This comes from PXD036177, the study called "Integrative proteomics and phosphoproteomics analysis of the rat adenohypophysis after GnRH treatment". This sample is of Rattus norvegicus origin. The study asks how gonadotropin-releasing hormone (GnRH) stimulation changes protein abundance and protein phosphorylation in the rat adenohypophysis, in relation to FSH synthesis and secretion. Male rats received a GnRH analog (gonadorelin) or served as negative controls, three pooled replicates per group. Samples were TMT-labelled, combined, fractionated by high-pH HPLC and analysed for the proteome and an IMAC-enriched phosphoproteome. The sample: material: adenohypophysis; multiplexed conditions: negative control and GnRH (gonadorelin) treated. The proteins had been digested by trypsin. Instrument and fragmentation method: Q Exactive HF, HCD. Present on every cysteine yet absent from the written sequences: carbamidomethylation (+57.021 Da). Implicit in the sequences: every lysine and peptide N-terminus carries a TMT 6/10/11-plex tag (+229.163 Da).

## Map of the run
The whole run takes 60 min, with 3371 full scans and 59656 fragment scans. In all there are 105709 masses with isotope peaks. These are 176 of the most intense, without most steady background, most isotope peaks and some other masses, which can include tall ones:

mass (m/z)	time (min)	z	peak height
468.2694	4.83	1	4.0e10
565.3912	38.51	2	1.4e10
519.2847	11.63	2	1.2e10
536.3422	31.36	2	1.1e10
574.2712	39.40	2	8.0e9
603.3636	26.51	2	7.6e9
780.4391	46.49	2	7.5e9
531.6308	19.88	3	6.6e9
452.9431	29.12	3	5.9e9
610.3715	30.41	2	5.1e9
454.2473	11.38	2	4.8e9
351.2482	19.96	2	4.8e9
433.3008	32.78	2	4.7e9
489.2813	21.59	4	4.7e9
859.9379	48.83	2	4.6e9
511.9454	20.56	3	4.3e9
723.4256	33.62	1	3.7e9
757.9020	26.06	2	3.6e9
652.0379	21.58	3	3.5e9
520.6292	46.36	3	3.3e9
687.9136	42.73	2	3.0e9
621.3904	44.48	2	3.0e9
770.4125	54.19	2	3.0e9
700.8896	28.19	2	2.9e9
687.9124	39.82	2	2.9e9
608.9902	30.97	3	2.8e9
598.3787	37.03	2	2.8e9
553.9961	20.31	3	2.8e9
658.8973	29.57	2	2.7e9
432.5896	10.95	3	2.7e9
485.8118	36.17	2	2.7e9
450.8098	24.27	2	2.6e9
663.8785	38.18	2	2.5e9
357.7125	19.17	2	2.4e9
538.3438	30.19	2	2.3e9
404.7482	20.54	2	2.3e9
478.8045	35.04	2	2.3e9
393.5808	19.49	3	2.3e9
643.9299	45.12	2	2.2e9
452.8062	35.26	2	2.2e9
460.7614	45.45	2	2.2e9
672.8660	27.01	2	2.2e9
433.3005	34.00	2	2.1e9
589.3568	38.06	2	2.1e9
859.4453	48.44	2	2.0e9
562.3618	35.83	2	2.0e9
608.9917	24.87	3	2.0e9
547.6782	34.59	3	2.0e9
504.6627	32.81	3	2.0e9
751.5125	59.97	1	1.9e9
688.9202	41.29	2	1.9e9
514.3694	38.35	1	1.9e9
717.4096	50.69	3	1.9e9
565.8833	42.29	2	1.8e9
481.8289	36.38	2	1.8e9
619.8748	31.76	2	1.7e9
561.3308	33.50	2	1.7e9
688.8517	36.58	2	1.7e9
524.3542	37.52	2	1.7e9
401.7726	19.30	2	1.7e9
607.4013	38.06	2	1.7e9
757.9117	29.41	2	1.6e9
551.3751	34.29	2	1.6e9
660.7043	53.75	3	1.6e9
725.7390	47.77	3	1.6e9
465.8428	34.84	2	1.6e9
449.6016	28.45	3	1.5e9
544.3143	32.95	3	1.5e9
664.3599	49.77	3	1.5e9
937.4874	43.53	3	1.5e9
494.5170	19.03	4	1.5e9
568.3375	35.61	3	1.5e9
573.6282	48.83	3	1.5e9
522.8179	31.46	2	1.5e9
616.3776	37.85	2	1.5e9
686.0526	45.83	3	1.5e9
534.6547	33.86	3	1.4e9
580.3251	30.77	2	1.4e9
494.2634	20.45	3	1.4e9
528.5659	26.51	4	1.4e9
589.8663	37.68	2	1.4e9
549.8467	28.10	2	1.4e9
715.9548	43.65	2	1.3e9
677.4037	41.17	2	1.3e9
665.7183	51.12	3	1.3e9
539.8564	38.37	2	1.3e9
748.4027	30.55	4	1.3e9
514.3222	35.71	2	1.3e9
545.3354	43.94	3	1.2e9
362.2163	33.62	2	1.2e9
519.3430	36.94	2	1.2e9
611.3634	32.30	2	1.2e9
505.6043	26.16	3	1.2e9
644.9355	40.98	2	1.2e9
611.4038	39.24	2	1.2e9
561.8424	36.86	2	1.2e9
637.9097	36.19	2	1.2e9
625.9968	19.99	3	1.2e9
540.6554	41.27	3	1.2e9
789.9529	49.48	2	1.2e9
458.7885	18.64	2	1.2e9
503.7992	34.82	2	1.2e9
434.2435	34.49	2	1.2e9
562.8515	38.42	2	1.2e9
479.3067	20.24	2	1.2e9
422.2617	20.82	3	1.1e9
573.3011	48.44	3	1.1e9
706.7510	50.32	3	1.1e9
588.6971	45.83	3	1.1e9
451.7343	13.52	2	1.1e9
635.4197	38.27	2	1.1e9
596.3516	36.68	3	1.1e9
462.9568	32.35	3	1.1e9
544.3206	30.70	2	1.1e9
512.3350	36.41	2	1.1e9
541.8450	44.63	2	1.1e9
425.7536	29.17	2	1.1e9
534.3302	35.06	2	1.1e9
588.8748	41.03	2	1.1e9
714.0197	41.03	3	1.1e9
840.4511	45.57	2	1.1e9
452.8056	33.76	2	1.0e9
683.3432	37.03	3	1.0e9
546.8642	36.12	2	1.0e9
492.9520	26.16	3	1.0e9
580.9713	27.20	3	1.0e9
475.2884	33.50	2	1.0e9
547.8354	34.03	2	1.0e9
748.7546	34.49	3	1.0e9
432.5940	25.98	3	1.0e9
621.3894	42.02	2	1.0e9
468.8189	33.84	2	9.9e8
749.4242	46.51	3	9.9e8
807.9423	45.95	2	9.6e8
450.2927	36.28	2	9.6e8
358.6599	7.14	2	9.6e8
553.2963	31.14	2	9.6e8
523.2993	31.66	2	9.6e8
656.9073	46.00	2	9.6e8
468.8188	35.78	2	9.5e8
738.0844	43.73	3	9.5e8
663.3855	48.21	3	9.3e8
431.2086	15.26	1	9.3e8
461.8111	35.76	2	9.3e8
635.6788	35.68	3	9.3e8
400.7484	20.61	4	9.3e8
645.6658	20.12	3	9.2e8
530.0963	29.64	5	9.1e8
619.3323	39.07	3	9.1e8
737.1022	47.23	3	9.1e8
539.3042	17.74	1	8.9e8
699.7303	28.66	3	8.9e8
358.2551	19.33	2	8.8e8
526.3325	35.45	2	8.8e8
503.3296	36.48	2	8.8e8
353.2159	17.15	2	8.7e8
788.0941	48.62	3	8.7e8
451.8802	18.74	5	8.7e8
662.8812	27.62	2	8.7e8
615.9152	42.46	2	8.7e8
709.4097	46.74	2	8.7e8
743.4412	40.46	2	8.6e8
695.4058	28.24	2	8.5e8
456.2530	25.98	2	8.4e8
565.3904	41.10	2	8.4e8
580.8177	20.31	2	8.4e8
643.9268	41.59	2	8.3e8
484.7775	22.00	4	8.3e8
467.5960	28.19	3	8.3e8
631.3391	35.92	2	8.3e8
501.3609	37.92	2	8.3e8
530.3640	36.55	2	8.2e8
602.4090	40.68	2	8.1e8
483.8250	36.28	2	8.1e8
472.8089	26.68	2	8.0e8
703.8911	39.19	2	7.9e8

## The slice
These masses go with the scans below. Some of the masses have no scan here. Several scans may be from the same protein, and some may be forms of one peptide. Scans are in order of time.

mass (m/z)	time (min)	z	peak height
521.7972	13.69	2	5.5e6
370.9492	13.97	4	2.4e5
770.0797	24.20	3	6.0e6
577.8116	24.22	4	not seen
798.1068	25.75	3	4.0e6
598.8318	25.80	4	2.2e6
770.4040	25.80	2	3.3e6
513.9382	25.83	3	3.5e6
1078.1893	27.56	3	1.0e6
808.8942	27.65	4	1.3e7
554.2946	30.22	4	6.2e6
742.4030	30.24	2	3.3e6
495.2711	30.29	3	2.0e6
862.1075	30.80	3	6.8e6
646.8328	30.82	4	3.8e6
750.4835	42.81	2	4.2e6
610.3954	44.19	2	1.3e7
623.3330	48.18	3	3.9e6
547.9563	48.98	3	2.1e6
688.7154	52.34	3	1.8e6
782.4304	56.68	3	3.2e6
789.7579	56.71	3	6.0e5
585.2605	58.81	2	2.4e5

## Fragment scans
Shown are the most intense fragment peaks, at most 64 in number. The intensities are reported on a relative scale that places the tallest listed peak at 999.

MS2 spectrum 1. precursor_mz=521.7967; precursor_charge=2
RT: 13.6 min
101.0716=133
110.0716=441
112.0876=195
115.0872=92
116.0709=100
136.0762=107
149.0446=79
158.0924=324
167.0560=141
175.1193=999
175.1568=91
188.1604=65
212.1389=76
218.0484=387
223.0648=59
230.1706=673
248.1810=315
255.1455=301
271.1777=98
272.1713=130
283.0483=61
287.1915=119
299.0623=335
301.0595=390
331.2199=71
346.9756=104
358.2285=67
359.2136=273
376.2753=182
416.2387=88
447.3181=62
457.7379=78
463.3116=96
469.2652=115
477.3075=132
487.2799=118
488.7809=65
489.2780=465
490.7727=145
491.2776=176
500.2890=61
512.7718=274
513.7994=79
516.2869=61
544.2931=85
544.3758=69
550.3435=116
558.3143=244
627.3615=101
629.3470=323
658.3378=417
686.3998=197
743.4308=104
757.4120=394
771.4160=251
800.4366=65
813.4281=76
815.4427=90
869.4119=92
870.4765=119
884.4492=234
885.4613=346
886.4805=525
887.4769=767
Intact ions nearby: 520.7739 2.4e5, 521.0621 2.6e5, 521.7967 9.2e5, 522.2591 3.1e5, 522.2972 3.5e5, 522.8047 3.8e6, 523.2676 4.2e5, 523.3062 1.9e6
Ions assigned: 175.1193 = y(1), 230.1706 = intact tag, 658.3378 = b(4), 158.0924 = y(1)-NH3, 255.1455 = y(2)-NH3, 771.4160 = b(5), 112.0876 = Imm-R-NH3, 101.0716 = Imm-Q, 272.1713 = y(2), 287.1915 = b(1), 743.4308 = a(5), 627.3615 = y(5), 416.2387 = b(2), 544.2931 = b(3)
Proposed sequence: GEQNIPR
Assignment confidence: 99%
Close rivals: none
Protein: Chromodomain-helicase-DNA-binding protein 8 (Chd8, Q9JIX5)

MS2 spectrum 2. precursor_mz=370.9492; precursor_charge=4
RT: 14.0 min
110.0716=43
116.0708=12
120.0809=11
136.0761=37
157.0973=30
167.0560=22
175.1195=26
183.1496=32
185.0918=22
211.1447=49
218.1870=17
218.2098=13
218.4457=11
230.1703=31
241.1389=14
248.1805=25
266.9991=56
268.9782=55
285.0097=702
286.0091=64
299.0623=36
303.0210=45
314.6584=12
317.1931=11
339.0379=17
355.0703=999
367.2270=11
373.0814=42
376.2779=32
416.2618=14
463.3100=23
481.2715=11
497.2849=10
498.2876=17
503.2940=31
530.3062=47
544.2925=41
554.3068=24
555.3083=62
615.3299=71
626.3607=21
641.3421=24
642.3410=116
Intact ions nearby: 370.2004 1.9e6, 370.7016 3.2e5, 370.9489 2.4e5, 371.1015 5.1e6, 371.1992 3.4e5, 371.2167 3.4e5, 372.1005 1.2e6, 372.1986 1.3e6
Ions assigned: 615.3299 = b(5), 544.2925 = b(4), 230.1703 = intact tag, 175.1195 = y(1), 641.3421 = y(7), 554.3068 = y(6), 497.2849 = y(5)
Proposed sequence: GEAGAAGPSGPAGPR
Assignment confidence: 90%
Close rivals: none
Protein: Collagen alpha-2(I) chain (Col1a2, P02466)

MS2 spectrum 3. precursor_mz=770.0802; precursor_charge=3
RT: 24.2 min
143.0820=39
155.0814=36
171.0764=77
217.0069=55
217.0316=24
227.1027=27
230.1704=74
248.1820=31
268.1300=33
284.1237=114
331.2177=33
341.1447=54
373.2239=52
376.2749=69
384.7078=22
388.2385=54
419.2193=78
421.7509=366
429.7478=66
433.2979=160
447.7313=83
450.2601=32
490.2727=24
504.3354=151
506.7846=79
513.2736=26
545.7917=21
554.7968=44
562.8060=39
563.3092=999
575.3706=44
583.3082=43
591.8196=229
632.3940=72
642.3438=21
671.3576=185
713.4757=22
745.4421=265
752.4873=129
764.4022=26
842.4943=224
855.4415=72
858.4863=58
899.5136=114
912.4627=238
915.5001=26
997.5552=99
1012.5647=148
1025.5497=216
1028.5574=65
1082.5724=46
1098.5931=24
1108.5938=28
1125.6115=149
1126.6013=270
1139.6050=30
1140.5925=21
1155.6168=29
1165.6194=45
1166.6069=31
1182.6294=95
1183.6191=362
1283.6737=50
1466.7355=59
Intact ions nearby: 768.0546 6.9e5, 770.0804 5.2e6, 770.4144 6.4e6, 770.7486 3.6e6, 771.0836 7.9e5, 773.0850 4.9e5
Ions assigned: 563.3092 = y(10)++, 421.7509 = y(7)++, 1183.6191 = b(11), 1126.6013 = b(10), 745.4421 = y(6), 912.4627 = b(8), 591.8196 = y(11)++, 842.4943 = y(7), 1025.5497 = b(9), 671.3576 = b(5), 433.2979 = y(2), 504.3354 = y(3), 1125.6115 = y(10), 1012.5647 = y(9), 284.1237 = int(GP[Oxidation]P[Oxidation]), 899.5136 = y(8), 997.5552 = a(9), 1182.6294 = y(11), 506.7846 = y(9)++, 171.0764 = int(GP[Oxidation]), 230.1704 = intact tag, 855.4415 = b(7), 632.3940 = y(5), 376.2749 = y(1), 1466.7355 = b(14), 341.1447 = int(GP[Oxidation]P[Oxidation]G), 388.2385 = b(2), 373.2239 = y(6)++, 1283.6737 = y(12), 575.3706 = y(4), 554.7968 = y(10)-NH3++, 583.3082 = y(11)-NH3++, 143.0820 = int(AA), 155.0814 = int(GP), 268.1300 = int(P[Oxidation]GP), 331.2177 = b(1), 450.2601 = y(8)++, 1155.6168 = a(11), 1108.5938 = b(10)-H2O, 227.1027 = int(P[Oxidation]P[Oxidation]), 764.4022 = p-NH3+++, 1098.5931 = a(10), 642.3438 = y(12)++
Proposed sequence: TGP[Oxidation]P[Oxidation]GPSGITGP[Oxidation]P[Oxidation]GPP[Oxidation]GAAGK
Assignment confidence: 75%
Close rivals: none of these (prob. 25%)
Protein: Collagen alpha-2(I) chain (Col1a2, P02466), if the peptide is right

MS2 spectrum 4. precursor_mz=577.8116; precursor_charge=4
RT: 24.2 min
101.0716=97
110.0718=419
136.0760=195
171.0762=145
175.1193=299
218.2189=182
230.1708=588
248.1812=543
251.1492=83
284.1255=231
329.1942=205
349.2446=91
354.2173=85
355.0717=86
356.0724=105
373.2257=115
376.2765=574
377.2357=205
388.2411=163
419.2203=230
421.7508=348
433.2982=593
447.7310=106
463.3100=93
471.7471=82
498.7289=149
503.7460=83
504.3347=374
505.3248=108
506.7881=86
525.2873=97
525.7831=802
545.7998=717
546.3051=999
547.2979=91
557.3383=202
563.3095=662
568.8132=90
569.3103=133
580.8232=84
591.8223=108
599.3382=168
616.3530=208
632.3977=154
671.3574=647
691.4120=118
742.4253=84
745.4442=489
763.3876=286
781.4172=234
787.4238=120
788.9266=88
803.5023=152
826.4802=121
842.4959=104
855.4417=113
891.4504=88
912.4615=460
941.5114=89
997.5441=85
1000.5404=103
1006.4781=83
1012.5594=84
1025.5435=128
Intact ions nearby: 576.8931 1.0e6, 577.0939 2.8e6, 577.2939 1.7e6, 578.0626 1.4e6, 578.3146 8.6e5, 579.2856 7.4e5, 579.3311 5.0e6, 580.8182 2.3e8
Ions assigned: 563.3095 = y(10)++, 671.3574 = b(5), 433.2982 = y(2), 230.1708 = intact tag, 376.2765 = y(1), 745.4442 = y(6), 912.4615 = b(8), 504.3347 = y(3), 421.7508 = y(7)++, 284.1255 = int(GP[Oxidation]P[Oxidation]), 388.2411 = b(2), 632.3977 = y(5), 1025.5435 = b(9), 373.2257 = y(6)++, 855.4417 = b(7), 591.8223 = y(11)++, 842.4959 = y(7), 506.7881 = y(9)++, 1012.5594 = y(9)
Proposed sequence: TGP[Oxidation]P[Oxidation]GPSGITGP[Oxidation]P[Oxidation]GPP[Oxidation]GAAGK
Assignment confidence: 75%
Close rivals: none of these (prob. 25%)
Protein: Collagen alpha-2(I) chain (Col1a2, P02466), if the peptide is right

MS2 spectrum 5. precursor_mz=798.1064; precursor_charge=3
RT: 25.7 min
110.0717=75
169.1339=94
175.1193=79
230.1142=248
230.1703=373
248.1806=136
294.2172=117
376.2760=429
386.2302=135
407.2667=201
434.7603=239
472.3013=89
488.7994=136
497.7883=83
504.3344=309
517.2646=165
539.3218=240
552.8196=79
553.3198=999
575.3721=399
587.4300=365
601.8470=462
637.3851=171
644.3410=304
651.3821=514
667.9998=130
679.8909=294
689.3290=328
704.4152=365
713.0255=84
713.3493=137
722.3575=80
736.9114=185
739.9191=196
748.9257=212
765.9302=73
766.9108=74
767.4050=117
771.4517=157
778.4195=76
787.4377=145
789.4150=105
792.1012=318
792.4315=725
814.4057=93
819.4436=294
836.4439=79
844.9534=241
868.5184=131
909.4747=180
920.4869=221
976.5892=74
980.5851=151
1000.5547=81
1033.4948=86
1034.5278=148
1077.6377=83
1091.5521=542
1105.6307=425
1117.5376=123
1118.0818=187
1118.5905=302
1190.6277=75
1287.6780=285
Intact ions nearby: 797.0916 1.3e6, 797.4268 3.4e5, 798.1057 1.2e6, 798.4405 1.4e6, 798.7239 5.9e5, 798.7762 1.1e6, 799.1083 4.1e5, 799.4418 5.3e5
Ions assigned: 553.3198 = b(5)++, 792.4315 = p-NH3+++, 1091.5521 = y(8), 651.3821 = b(7)++, 601.8470 = b(6)++, 376.2760 = y(1), 1105.6307 = b(5), 575.3721 = y(3), 230.1703 = intact tag, 587.4300 = b(1), 704.4152 = y(4), 792.1012 = p-H2O+++, 504.3344 = y(2), 644.3410 = y(10)++, 819.4436 = y(5), 679.8909 = b(8)++, 1287.6780 = y(10), 844.9534 = b(11)++, 920.4869 = y(6), 407.2667 = b(3)++, 736.9114 = b(9)++, 909.4747 = b(12)++, 1034.5278 = y(7), 787.4377 = b(10)++, 488.7994 = b(4)++, 294.2172 = b(1)++, 1077.6377 = a(5), 836.4439 = b(11)-NH3++, 1190.6277 = y(9), 976.5892 = b(4)
Proposed sequence: KPEYEPVGNTDEAQK
Assignment confidence: 99%
Close rivals: none
Protein: ADP-ribosylation factor GTPase-activating protein 3 (Arfgap3, Q4KLN7)

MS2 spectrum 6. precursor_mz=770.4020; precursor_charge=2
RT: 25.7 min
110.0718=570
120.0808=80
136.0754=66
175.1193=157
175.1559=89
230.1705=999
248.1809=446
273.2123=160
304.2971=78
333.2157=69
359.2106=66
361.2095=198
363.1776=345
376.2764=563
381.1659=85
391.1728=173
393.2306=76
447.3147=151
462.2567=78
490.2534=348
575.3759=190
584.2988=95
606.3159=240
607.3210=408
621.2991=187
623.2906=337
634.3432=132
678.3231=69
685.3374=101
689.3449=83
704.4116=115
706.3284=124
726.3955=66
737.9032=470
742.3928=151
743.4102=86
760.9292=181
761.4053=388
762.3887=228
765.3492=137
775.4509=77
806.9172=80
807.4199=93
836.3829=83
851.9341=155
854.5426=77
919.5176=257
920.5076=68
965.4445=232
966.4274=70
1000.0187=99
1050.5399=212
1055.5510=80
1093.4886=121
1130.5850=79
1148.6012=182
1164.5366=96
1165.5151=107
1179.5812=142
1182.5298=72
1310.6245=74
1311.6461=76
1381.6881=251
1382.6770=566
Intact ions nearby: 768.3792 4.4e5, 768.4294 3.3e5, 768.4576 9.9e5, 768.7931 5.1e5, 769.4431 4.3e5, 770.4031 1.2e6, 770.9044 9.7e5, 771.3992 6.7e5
Ions assigned: 230.1705 = intact tag, 376.2764 = y(1), 761.4053 = p-H2O++, 490.2534 = b(2), 919.5176 = y(7), 965.4445 = b(7), 1050.5399 = y(8), 361.2095 = b(1), 575.3759 = y(3), 621.2991 = b(3), 447.3147 = y(2), 1179.5812 = y(9), 765.3492 = b(5), 1093.4886 = b(8), 704.4116 = y(4), 1164.5366 = b(9), 836.3829 = b(6), 462.2567 = a(2), 775.4509 = y(5), 678.3231 = b(4), 333.2157 = a(1)
Proposed sequence: MEMGSAEQAK
Assignment confidence: 99%
Close rivals: none
Protein: Chromosome alignment-maintaining phosphoprotein 1 (Champ1, A6IWF8)

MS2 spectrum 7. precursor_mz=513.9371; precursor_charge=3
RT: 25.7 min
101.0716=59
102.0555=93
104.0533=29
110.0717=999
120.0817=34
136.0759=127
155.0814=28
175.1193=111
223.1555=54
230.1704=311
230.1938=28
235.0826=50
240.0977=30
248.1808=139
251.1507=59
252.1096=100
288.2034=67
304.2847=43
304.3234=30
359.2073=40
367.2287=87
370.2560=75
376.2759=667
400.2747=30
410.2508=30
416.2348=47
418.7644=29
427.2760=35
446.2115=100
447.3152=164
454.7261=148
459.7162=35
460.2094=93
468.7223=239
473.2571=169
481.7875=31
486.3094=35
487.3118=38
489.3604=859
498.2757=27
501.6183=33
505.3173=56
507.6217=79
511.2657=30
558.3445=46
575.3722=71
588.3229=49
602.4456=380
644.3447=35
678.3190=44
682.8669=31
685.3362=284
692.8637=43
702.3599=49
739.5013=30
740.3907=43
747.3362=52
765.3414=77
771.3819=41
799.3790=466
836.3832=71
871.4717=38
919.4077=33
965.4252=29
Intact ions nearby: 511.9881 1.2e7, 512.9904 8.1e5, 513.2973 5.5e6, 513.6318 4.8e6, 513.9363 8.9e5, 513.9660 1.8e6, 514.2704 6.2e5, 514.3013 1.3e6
Same neutral mass as scan 6, at another charge and at about the same time. Shared peaks include scan 6's b(4), b(5), b(6), b(7), y(1), y(2) and y(3).
Ions assigned: 376.2759 = y(1), 230.1704 = intact tag, 447.3152 = y(2), 102.0555 = Imm-E, 765.3414 = b(5), 836.3832 = b(6), 575.3722 = y(3), 101.0716 = Imm-Q, 747.3362 = b(5)-H2O, 558.3445 = y(3)-NH3, 678.3190 = b(4), 965.4252 = b(7), 104.0533 = Imm-M
Proposed sequence: MEMGSAEQAK
Assignment confidence: 99%
Close rivals: none
Protein: Chromosome alignment-maintaining phosphoprotein 1 (Champ1, A6IWF8)

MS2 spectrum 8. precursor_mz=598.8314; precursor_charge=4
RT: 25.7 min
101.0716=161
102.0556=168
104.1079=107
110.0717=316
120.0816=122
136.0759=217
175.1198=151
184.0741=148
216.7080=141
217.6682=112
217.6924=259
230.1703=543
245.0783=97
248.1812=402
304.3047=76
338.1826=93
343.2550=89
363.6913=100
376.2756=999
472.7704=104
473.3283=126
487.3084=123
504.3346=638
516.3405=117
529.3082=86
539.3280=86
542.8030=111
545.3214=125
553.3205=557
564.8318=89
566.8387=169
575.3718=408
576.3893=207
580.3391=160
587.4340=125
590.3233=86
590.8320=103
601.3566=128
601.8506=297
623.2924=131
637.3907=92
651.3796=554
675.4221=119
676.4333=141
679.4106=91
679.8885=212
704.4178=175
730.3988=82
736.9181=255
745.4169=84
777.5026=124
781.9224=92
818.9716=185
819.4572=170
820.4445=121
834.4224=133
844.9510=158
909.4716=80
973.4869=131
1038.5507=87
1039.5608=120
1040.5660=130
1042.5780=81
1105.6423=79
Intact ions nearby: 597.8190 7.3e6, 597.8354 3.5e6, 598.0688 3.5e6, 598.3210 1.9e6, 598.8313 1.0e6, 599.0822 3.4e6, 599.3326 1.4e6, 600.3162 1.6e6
Same neutral mass as scan 5, at another charge and at about the same time. Recurring here: that scan's b(9)++, b(11)++, b(12)++, y(1), y(2), y(3), y(4) and y(5).
Ions assigned: 376.2756 = y(1), 504.3346 = y(2), 553.3205 = b(5)++, 651.3796 = b(7)++, 230.1703 = intact tag, 575.3718 = y(3), 601.8506 = b(6)++, 736.9181 = b(9)++, 136.0759 = Imm-Y, 679.8885 = b(8)++, 704.4178 = y(4), 819.4572 = y(5), 102.0556 = Imm-E, 101.0716 = Imm-Q, 844.9510 = b(11)++, 587.4340 = b(1), 487.3084 = y(2)-NH3, 245.0783 = int(DE), 909.4716 = b(12)++, 1105.6423 = b(5)
Proposed sequence: KPEYEPVGNTDEAQK
Assignment confidence: 99%
Close rivals: none
Protein: ADP-ribosylation factor GTPase-activating protein 3 (Arfgap3, Q4KLN7)

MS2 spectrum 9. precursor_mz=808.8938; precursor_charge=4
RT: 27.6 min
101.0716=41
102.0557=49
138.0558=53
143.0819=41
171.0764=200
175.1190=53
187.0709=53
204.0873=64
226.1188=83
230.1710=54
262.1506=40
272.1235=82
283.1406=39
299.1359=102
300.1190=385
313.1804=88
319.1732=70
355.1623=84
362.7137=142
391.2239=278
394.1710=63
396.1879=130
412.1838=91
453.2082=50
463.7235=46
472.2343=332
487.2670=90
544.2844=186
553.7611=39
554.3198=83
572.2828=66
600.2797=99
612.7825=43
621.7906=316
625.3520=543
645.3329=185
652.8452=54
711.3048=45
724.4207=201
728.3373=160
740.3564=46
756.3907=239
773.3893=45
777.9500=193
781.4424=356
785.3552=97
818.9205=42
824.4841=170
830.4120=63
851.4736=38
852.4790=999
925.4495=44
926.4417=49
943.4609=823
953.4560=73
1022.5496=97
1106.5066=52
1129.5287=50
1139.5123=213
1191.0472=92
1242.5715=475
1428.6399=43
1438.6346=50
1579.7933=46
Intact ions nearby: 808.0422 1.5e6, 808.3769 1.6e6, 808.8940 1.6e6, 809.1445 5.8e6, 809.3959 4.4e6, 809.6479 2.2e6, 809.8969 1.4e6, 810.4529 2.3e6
Ions assigned: 852.4790 = b(8), 943.4609 = y(10), 625.3520 = b(5), 1242.5715 = y(13), 300.1190 = int(GEP[Oxidation]), 781.4424 = b(7), 472.2343 = y(10)++, 621.7906 = y(13)++, 724.4207 = b(6), 171.0764 = int(P[Oxidation]G), 544.2844 = y(6), 645.3329 = y(7), 824.4841 = a(8), 396.1879 = int(P[Oxidation]GPQ), 299.1359 = int(P[Oxidation]GQ), 600.2797 = int(P[Oxidation]GPQGF), 1022.5496 = b(10), 1191.0472 = y(25)++, 487.2670 = y(5), 355.1623 = int(PAGE), 226.1188 = int(PQ), 554.3198 = b(4), 319.1732 = y(3), 830.4120 = y(9), 230.1710 = intact tag, 187.0709 = int(GE), 175.1190 = y(1), 1129.5287 = y(12), 453.2082 = int(P[Oxidation]GPQG), 926.4417 = y(10)-NH3, 102.0557 = Imm-E, 463.7235 = y(10)-NH3++, 773.3893 = y(8), 925.4495 = y(10)-H2O, 1428.6399 = y(15), 612.7825 = y(13)-H2O++, 143.0819 = int(P[Oxidation]G-CO), 101.0716 = Imm-Q, 262.1506 = y(2), 283.1406 = int(GPQ)
Proposed sequence: GPP[Oxidation]GAVGAP[Oxidation]GPQGFQGPAGEP[Oxidation]GEP[Oxidation]GQTGPAGSR
Assignment confidence: 70%
Close rivals: none of these (prob. 30%)
Protein: Collagen alpha-2(I) chain (Col1a2, P02466), if the peptide is right

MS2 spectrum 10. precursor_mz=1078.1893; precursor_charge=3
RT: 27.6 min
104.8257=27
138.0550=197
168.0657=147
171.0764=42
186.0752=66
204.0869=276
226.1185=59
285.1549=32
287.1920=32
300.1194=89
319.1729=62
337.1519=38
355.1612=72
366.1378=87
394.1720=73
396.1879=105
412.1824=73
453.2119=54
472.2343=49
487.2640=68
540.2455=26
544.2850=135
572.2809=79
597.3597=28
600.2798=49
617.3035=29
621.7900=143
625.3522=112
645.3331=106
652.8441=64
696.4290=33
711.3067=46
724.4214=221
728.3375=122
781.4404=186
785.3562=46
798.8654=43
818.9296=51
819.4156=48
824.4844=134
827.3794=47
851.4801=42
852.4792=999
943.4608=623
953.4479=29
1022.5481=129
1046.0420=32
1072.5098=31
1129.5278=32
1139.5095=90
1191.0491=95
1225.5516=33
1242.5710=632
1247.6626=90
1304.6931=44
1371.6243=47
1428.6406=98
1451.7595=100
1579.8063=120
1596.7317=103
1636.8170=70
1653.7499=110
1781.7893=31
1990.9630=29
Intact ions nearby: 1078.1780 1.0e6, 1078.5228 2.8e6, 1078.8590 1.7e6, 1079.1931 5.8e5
Ions assigned: 852.4792 = b(8), 1242.5710 = y(13), 943.4608 = y(10), 724.4214 = b(6), 781.4404 = b(7), 621.7900 = y(13)++, 544.2850 = y(6), 824.4844 = a(8), 1022.5481 = b(10), 1579.8063 = b(15), 625.3522 = b(5), 1653.7499 = y(18), 645.3331 = y(7), 396.1879 = int(P[Oxidation]GPQ), 1596.7317 = y(17), 1451.7595 = b(14), 1428.6406 = y(15), 1191.0491 = y(25)++, 1247.6626 = b(12), 300.1194 = int(GEP[Oxidation]), 355.1612 = int(PAGE), 1636.8170 = b(16), 487.2640 = y(5), 319.1729 = y(3), 226.1185 = int(PQ), 453.2119 = int(P[Oxidation]GPQG), 600.2798 = int(P[Oxidation]GPQGF), 472.2343 = y(10)++, 1371.6243 = y(14), 827.3794 = y(18)++, 1304.6931 = b(13), 798.8654 = y(17)++, 171.0764 = int(P[Oxidation]G), 1225.5516 = y(13)-NH3, 696.4290 = a(6), 1129.5278 = y(12), 287.1920 = b(1), 285.1549 = int(GAVG), 1072.5098 = y(11), 597.3597 = a(5)
Proposed sequence: GPP[Oxidation]GAVGAP[Oxidation]GPQGFQGPAGEP[Oxidation]GEP[Oxidation]GQTGPAGSR
Assignment confidence: 65%
Close rivals: none of these (prob. 35%)
Protein: Collagen alpha-2(I) chain (Col1a2, P02466), if the peptide is right

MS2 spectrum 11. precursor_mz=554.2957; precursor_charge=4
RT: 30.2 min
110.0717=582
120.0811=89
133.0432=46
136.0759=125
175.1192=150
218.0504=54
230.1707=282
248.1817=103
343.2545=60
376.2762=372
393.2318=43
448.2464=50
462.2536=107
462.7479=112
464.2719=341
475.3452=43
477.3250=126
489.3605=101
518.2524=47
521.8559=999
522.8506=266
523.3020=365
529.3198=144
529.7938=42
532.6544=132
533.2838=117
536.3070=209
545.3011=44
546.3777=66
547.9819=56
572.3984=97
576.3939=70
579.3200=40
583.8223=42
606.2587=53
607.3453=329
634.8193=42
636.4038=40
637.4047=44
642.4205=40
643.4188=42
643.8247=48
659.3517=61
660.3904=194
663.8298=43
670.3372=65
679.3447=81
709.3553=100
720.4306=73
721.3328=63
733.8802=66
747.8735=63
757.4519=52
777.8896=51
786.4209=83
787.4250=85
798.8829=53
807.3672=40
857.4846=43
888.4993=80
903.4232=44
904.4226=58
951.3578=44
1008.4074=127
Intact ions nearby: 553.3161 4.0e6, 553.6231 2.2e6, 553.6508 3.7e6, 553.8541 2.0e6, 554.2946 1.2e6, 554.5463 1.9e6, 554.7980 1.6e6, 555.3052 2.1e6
Ions assigned: none
Proposed sequence: none found

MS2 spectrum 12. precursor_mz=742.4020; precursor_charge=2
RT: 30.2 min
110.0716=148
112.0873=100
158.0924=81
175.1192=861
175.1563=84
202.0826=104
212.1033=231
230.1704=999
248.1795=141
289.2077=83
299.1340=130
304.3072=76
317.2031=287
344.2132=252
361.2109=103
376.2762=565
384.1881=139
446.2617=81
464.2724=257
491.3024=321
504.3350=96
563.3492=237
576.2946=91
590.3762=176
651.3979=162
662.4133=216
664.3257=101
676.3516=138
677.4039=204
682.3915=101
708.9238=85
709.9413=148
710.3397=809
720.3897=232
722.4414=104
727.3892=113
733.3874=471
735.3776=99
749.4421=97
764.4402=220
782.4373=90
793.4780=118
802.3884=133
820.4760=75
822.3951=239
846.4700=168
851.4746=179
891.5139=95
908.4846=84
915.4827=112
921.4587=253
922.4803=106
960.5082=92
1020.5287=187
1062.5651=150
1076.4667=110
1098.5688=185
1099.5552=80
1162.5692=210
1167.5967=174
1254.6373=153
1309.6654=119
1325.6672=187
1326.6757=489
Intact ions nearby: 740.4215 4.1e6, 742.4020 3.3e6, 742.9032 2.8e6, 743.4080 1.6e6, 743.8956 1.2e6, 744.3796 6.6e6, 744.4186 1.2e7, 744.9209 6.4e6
Ions assigned: 230.1704 = intact tag, 175.1192 = y(1), 733.3874 = p-H2O++, 317.2031 = b(1), 464.2724 = b(2), 921.4587 = y(9), 822.3951 = y(8), 563.3492 = b(3), 662.4133 = b(4), 1020.5287 = y(10), 1167.5967 = y(11), 1309.6654 = b(11), 664.3257 = y(6), 112.0873 = Imm-R-NH3, 735.3776 = y(7), 749.4421 = b(5), 891.5139 = b(7), 289.2077 = a(1), 158.0924 = y(1)-NH3, 446.2617 = b(2)-H2O, 820.4760 = b(6)
Proposed sequence: SFVVSAASTTER
Assignment confidence: 99%
Close rivals: none
Protein: Pleckstrin homology domain-containing family F member 1 (Plekhf1, Q68FU1)

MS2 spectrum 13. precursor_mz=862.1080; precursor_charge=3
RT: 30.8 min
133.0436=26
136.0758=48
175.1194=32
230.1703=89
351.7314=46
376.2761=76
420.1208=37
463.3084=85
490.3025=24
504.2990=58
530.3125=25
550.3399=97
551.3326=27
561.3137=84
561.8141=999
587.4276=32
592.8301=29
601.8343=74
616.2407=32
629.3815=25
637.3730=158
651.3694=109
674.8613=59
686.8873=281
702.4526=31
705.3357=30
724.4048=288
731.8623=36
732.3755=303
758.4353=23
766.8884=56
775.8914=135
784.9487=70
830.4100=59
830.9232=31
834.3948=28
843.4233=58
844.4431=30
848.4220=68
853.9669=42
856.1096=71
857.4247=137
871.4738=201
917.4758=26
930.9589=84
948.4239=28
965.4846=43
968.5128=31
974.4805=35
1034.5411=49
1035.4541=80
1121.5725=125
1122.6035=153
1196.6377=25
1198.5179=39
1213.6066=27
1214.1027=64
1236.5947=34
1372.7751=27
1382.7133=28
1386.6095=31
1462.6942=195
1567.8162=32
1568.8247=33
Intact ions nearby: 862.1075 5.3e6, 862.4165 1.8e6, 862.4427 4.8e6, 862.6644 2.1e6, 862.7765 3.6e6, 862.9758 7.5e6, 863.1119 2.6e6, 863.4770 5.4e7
Ions assigned: 561.8141 = b(5)++, 732.3755 = b(8)++, 724.4048 = y(5), 871.4738 = y(6), 1462.6942 = y(11), 637.3730 = y(4), 857.4247 = b(10)++, 775.8914 = b(9)++, 1121.5725 = y(8), 550.3399 = y(3), 230.1703 = intact tag, 463.3084 = y(2), 930.9589 = b(11)++, 376.2761 = y(1), 856.1096 = p-H2O+++, 848.4220 = b(10)-H2O++, 674.8613 = b(7)++, 504.2990 = b(4)++, 766.8884 = b(9)-H2O++, 1034.5411 = y(7), 136.0758 = Imm-Y, 974.4805 = b(12)++, 1236.5947 = y(9), 587.4276 = b(1)
Proposed sequence: KYQEDPEDSYFSSSSK
Assignment confidence: 99%
Close rivals: none
Protein: ADP-ribosylation factor GTPase-activating protein 3 (Arfgap3, Q4KLN7)

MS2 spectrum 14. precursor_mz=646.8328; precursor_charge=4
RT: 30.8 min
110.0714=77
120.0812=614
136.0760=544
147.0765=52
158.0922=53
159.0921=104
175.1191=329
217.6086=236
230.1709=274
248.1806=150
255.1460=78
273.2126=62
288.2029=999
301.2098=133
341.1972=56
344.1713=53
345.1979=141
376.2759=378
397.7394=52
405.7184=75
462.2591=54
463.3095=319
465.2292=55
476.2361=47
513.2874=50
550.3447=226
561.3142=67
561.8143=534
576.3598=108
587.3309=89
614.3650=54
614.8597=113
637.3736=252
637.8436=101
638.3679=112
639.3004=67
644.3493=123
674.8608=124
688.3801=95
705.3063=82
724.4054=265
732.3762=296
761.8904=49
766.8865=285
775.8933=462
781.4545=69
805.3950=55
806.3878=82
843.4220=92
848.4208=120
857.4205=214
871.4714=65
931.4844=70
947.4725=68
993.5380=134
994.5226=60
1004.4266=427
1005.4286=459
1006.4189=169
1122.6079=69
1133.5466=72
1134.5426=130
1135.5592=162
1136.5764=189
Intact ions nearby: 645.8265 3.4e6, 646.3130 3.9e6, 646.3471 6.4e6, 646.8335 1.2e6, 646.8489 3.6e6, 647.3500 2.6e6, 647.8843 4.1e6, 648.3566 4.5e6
Same neutral mass as scan 13, at another charge and at about the same time. Shared peaks include scan 13's b(9)++, b(10)++, y(1), y(2), y(3), y(4), y(5) and y(6).
Ions assigned: 120.0812 = Imm-F, 136.0760 = Imm-Y, 561.8143 = b(5)++, 775.8933 = b(9)++, 376.2759 = y(1), 463.3095 = y(2), 732.3762 = b(8)++, 766.8865 = b(9)-H2O++, 230.1709 = intact tag, 724.4054 = y(5), 637.3736 = y(4), 550.3447 = y(3), 857.4205 = b(10)++, 674.8608 = b(7)++, 848.4208 = b(10)-H2O++, 1122.6079 = b(5), 871.4714 = y(6)
Proposed sequence: KYQEDPEDSYFSSSSK
Assignment confidence: 99%
Close rivals: none
Protein: ADP-ribosylation factor GTPase-activating protein 3 (Arfgap3, Q4KLN7)

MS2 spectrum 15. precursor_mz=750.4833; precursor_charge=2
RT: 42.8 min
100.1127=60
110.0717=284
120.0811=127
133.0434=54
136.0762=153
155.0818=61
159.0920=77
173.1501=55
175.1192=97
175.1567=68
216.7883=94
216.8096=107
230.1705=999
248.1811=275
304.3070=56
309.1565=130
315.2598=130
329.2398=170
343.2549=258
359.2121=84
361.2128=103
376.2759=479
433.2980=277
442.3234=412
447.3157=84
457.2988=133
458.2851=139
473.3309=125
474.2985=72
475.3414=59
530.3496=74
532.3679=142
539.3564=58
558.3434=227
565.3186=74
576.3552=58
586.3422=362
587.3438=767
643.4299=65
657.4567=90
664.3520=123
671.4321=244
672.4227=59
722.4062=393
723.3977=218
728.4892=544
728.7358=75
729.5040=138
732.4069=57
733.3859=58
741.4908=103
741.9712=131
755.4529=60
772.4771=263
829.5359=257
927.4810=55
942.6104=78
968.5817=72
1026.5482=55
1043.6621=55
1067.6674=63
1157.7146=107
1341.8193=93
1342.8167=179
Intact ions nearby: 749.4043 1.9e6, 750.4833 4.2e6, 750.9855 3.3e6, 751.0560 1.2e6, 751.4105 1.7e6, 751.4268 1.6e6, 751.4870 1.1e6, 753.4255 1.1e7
Ions assigned: 230.1705 = intact tag, 728.4892 = y(5), 376.2759 = y(1), 433.2980 = y(2), 772.4771 = b(5), 343.2549 = b(1), 829.5359 = y(6), 671.4321 = b(4), 558.3434 = b(3), 532.3679 = y(3), 457.2988 = b(2), 741.9712 = p-NH3++, 315.2598 = a(1), 1157.7146 = y(9), 942.6104 = y(7), 530.3496 = a(3), 1067.6674 = b(8), 755.4529 = b(5)-NH3, 1043.6621 = y(8)
Proposed sequence: LNTITPVVGK
Assignment confidence: 99%
Close rivals: none
Protein: Chromodomain-helicase-DNA-binding protein 8 (Chd8, Q9JIX5)

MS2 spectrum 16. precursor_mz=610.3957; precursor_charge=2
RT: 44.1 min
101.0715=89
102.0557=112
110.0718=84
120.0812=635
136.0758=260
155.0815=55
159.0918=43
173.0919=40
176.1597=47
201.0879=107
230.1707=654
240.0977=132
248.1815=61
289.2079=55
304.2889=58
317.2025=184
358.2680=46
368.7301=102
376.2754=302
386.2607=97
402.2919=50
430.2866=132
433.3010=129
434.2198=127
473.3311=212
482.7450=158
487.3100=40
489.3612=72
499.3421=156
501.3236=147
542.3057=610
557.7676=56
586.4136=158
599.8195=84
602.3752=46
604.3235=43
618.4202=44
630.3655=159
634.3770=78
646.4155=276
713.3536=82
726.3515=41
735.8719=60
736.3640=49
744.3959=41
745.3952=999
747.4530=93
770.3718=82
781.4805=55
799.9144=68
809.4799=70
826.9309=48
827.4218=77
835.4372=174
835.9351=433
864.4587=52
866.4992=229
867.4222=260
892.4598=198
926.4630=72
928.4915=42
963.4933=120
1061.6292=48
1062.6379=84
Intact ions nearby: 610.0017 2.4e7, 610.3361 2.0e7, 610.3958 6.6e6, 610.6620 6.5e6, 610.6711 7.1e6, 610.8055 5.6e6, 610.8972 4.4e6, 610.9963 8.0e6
Ions assigned: 230.1707 = intact tag, 120.0812 = Imm-F, 376.2754 = y(1), 473.3311 = y(2), 317.2025 = b(1), 586.4136 = y(3), 430.2866 = b(2), 634.3770 = b(4), 289.2079 = a(1), 402.2919 = a(2), 358.2680 = y(1)-H2O, 487.3100 = b(3)
Proposed sequence: SIGFLPK
Assignment confidence: 99%
Close rivals: none
Protein: General transcription factor 3C polypeptide 1 (Gtf3c1, Q63505)

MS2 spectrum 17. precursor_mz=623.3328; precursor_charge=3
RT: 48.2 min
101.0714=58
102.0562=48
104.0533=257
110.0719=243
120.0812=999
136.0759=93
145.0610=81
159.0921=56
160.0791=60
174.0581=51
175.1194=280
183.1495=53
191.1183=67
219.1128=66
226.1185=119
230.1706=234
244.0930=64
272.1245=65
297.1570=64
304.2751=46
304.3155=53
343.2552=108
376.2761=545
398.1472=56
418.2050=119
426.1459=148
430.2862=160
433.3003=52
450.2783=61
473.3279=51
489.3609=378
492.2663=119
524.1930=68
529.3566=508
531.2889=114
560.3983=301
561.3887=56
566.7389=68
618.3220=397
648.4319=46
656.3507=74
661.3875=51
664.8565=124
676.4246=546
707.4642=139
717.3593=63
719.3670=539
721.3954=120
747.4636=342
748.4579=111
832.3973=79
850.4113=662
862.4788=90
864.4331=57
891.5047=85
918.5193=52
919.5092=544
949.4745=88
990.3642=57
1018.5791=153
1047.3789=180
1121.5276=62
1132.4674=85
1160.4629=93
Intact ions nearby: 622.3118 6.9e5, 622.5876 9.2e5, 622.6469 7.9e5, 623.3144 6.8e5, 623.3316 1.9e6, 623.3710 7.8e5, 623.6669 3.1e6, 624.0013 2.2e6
Ions assigned: 120.0812 = Imm-F, 850.4113 = y(7), 676.4246 = b(4), 919.5092 = b(7), 719.3670 = y(6), 529.3566 = b(3), 618.3220 = y(5), 747.4636 = b(5), 175.1194 = y(1), 104.0533 = Imm-M, 230.1706 = intact tag, 430.2862 = b(2), 1018.5791 = b(8), 418.2050 = y(3), 531.2889 = y(4), 343.2552 = b(1), 949.4745 = y(8), 832.3973 = y(7)-H2O, 191.1183 = int(FA-CO), 219.1128 = int(FA), 272.1245 = int(N[Deamidated]GV), 244.0930 = int(QD), 1121.5276 = y(10), 101.0714 = Imm-Q, 648.4319 = a(4)
Proposed sequence: LSVFAN[Deamidated]GVMTSIQDR
Assignment confidence: 98%
Close rivals: none
Protein: ADP-ribosylation factor GTPase-activating protein 3 (Arfgap3, Q4KLN7)

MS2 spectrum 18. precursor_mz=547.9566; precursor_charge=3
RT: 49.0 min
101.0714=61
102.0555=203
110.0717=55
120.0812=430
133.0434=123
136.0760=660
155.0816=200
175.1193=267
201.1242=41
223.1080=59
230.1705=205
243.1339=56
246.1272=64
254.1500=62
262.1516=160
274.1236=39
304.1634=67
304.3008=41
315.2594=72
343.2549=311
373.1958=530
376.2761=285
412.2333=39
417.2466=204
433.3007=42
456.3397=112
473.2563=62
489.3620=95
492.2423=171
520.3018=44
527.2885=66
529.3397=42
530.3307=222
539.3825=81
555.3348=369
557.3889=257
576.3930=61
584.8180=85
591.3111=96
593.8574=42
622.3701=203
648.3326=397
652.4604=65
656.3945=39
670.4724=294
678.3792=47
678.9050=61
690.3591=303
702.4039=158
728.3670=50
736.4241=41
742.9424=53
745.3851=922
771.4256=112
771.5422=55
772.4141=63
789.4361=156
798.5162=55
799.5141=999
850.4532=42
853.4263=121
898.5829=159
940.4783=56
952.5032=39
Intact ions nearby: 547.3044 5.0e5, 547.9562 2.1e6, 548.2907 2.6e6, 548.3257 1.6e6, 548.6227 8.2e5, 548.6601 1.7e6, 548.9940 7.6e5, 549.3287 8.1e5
Ions assigned: 136.0760 = Imm-Y, 120.0812 = Imm-F, 555.3348 = b(3), 343.2549 = b(1), 690.3591 = y(5), 175.1193 = y(1), 530.3307 = y(4), 230.1705 = intact tag, 417.2466 = y(3), 102.0555 = Imm-E, 702.4039 = b(4), 789.4361 = b(5), 133.0434 = Imm-C(cam), 853.4263 = y(6), 771.4256 = b(5)-H2O, 315.2594 = a(1), 304.1634 = y(2), 952.5032 = b(6)
Proposed sequence: LPDFSYCILER
Assignment confidence: 99%
Close rivals: none
Protein: General transcription factor 3C polypeptide 1 (Gtf3c1, Q63505)

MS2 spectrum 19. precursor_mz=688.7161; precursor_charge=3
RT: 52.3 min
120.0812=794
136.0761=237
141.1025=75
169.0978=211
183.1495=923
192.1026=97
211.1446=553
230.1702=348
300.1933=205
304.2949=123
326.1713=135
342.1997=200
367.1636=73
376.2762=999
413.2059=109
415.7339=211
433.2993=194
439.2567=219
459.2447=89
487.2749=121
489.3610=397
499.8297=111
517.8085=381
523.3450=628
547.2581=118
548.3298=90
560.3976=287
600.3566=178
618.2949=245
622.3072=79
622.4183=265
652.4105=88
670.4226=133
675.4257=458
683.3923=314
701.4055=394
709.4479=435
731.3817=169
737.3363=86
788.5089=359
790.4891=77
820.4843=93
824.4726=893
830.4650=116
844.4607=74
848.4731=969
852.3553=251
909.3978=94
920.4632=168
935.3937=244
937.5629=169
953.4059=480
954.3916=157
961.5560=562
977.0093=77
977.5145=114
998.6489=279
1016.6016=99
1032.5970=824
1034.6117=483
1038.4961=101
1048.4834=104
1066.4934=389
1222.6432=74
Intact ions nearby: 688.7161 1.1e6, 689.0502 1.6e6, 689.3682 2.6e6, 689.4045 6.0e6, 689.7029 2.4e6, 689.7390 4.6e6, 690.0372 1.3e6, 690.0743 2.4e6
Ions assigned: 376.2762 = y(1), 953.4059 = b(6), 675.4257 = y(4), 489.3610 = y(2), 1066.4934 = b(7), 788.5089 = y(5), 230.1702 = intact tag, 560.3976 = y(3), 998.6489 = y(7), 852.3553 = b(5), 935.3937 = b(6)-H2O, 136.0761 = Imm-Y, 439.2567 = int(PILD), 499.8297 = y(7)++, 1048.4834 = b(7)-H2O, 1038.4961 = a(7), 459.2447 = b(2), 737.3363 = b(4), 622.3072 = b(3)
Proposed sequence: NDYDDTIPILDALK
Assignment confidence: 99%
Close rivals: none
Protein: Paracaspase (Malt1, D4A980)

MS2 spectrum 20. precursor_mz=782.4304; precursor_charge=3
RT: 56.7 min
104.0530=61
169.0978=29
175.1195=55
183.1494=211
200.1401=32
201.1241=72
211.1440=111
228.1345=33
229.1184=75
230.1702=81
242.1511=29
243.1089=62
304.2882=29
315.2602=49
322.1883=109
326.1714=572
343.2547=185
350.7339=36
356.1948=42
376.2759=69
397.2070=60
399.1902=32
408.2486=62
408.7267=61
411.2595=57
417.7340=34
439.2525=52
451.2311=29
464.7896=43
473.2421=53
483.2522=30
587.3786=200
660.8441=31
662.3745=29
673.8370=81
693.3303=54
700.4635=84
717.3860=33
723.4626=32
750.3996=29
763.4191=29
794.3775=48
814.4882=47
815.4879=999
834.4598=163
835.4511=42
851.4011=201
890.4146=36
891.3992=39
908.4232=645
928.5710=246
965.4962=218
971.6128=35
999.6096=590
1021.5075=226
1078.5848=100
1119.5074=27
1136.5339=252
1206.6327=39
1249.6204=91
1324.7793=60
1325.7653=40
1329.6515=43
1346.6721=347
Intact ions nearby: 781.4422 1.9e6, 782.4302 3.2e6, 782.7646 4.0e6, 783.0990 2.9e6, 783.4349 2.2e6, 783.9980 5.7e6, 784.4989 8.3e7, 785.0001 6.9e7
Ions assigned: 815.4879 = b(5), 908.4232 = y(8), 999.6096 = b(7), 326.1714 = int(PLD), 1346.6721 = y(12), 1136.5339 = y(10), 928.5710 = b(6), 1021.5075 = y(9), 183.1494 = int(PL-CO), 851.4011 = y(7), 587.3786 = b(3), 343.2547 = b(1), 211.1440 = int(PL), 322.1883 = y(2), 1249.6204 = y(11), 700.4635 = b(4), 230.1702 = intact tag, 673.8370 = y(12)++, 229.1184 = int(LD), 201.1241 = int(LD-CO), 243.1089 = int(NQ), 397.2070 = int(DIAP), 1324.7793 = b(10), 175.1195 = y(1), 693.3303 = y(5), 473.2421 = int(PFLD), 439.2525 = int(PLDI), 315.2602 = a(1), 794.3775 = y(6), 1329.6515 = y(12)-NH3, 891.3992 = y(8)-NH3, 890.4146 = y(8)-H2O, 971.6128 = a(7), 228.1345 = int(IGG), 169.0978 = int(AP), 451.2311 = y(3), 1119.5074 = y(10)-NH3
Proposed sequence: LPFLDIAPLDIGGTNQEFR
Assignment confidence: 99%
Close rivals: none
Protein: Collagen alpha-2(I) chain (Col1a2, P02466)

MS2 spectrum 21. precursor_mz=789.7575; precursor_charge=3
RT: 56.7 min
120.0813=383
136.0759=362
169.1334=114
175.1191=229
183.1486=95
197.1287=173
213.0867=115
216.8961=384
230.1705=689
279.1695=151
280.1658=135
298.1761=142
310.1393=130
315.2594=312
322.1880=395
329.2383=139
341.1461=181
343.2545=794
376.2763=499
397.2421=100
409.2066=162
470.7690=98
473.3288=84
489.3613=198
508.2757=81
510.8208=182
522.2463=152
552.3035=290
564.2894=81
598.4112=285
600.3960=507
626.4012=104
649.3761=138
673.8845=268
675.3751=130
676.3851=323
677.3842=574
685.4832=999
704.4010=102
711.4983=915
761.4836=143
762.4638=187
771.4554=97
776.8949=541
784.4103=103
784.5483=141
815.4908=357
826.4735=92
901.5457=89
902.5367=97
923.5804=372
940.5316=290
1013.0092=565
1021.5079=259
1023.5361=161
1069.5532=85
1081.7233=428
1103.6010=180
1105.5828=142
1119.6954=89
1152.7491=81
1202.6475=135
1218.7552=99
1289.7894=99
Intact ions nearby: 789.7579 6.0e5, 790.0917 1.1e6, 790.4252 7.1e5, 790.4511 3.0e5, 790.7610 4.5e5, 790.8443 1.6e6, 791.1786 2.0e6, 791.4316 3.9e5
Ions assigned: 343.2545 = b(1), 230.1705 = intact tag, 1013.0092 = y(18)++, 776.8949 = y(14)++, 322.1880 = y(2), 120.0813 = Imm-F, 815.4908 = b(5), 315.2594 = a(1), 1021.5079 = y(9), 175.1191 = y(1)
Proposed sequence: LPFLDIAPLDIGGTNQEFR plus a sodium ion in place of a proton (+21.982 Da), site not determined
Assignment confidence: 40%
Close rivals: none of these (prob. 60%)
Protein: Collagen alpha-2(I) chain (Col1a2, P02466), if the peptide is right

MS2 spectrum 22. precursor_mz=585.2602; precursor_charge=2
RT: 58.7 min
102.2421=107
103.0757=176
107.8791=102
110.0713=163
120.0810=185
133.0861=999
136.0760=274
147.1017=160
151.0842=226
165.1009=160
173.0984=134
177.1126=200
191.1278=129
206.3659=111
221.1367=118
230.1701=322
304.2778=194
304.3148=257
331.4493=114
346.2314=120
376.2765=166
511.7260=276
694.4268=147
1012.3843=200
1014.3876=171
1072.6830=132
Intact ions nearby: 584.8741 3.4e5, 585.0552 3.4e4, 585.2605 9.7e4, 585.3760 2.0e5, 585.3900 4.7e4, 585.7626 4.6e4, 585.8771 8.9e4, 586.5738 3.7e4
Ions assigned: none
Proposed sequence: unassigned

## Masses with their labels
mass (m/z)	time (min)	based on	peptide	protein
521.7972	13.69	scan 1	GEQNIPR	Chd8
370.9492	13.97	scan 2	GEAGAAGPSGPAGPR	Col1a2
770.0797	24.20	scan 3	TGP[Oxidation]P[Oxidation]GPSGITGP[Oxidation]P[Oxidation]GPP[Oxidation]GAAGK (uncertain)	Col1a2, if the peptide is right
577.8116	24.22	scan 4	TGP[Oxidation]P[Oxidation]GPSGITGP[Oxidation]P[Oxidation]GPP[Oxidation]GAAGK (uncertain)	Col1a2, if the peptide is right
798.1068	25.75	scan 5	KPEYEPVGNTDEAQK	Arfgap3
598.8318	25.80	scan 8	KPEYEPVGNTDEAQK	Arfgap3
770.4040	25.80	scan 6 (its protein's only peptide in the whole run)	MEMGSAEQAK	Champ1 (rests on one peptide)
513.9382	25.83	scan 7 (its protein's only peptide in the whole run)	MEMGSAEQAK	Champ1 (rests on one peptide)
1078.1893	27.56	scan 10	GPP[Oxidation]GAVGAP[Oxidation]GPQGFQGPAGEP[Oxidation]GEP[Oxidation]GQTGPAGSR (uncertain)	Col1a2, if the peptide is right
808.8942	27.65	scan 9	GPP[Oxidation]GAVGAP[Oxidation]GPQGFQGPAGEP[Oxidation]GEP[Oxidation]GQTGPAGSR (uncertain)	Col1a2, if the peptide is right
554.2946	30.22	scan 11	no label	-
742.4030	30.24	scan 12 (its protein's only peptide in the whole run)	SFVVSAASTTER	Plekhf1 (rests on one peptide)
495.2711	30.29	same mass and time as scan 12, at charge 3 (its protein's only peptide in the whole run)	SFVVSAASTTER	Plekhf1 (rests on one peptide)
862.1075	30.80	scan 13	KYQEDPEDSYFSSSSK	Arfgap3
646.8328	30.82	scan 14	KYQEDPEDSYFSSSSK	Arfgap3
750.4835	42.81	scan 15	LNTITPVVGK	Chd8
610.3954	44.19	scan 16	SIGFLPK	Gtf3c1
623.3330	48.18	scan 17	LSVFAN[Deamidated]GVMTSIQDR	Arfgap3
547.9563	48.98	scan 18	LPDFSYCILER	Gtf3c1
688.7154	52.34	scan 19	NDYDDTIPILDALK	Malt1
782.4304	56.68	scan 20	LPFLDIAPLDIGGTNQEFR	Col1a2
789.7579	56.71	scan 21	LPFLDIAPLDIGGTNQEFR with a sodium ion in place of a proton (+21.982 Da) (unlocalised) (only a guess)	Col1a2, if the peptide is right
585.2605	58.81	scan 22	no label	-

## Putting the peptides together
- Scans 1 and 15: 2 peptides of Chromodomain-helicase-DNA-binding protein 8 (Chd8, Q9JIX5). These scans cover residues 476-482 and 533-542 of its 2581 residues.
- Scans 2 and 20: 2 peptides of Collagen alpha-2(I) chain (Col1a2, P02466). These scans cover residues 700-714 and 1345-1363 of its 1372 residues. Scans 3, 4, 9, 10 and 21 may belong here too.
- Scans 5, 8, 13, 14 and 17: 3 peptides of ADP-ribosylation factor GTPase-activating protein 3 (Arfgap3, Q4KLN7). These scans cover residues 341-356, 414-428 and 508-522 of its 525 residues.
- Scans 16 and 18: 2 peptides of General transcription factor 3C polypeptide 1 (Gtf3c1, Q63505). These scans cover residues 173-183 and 789-795 of its 2148 residues.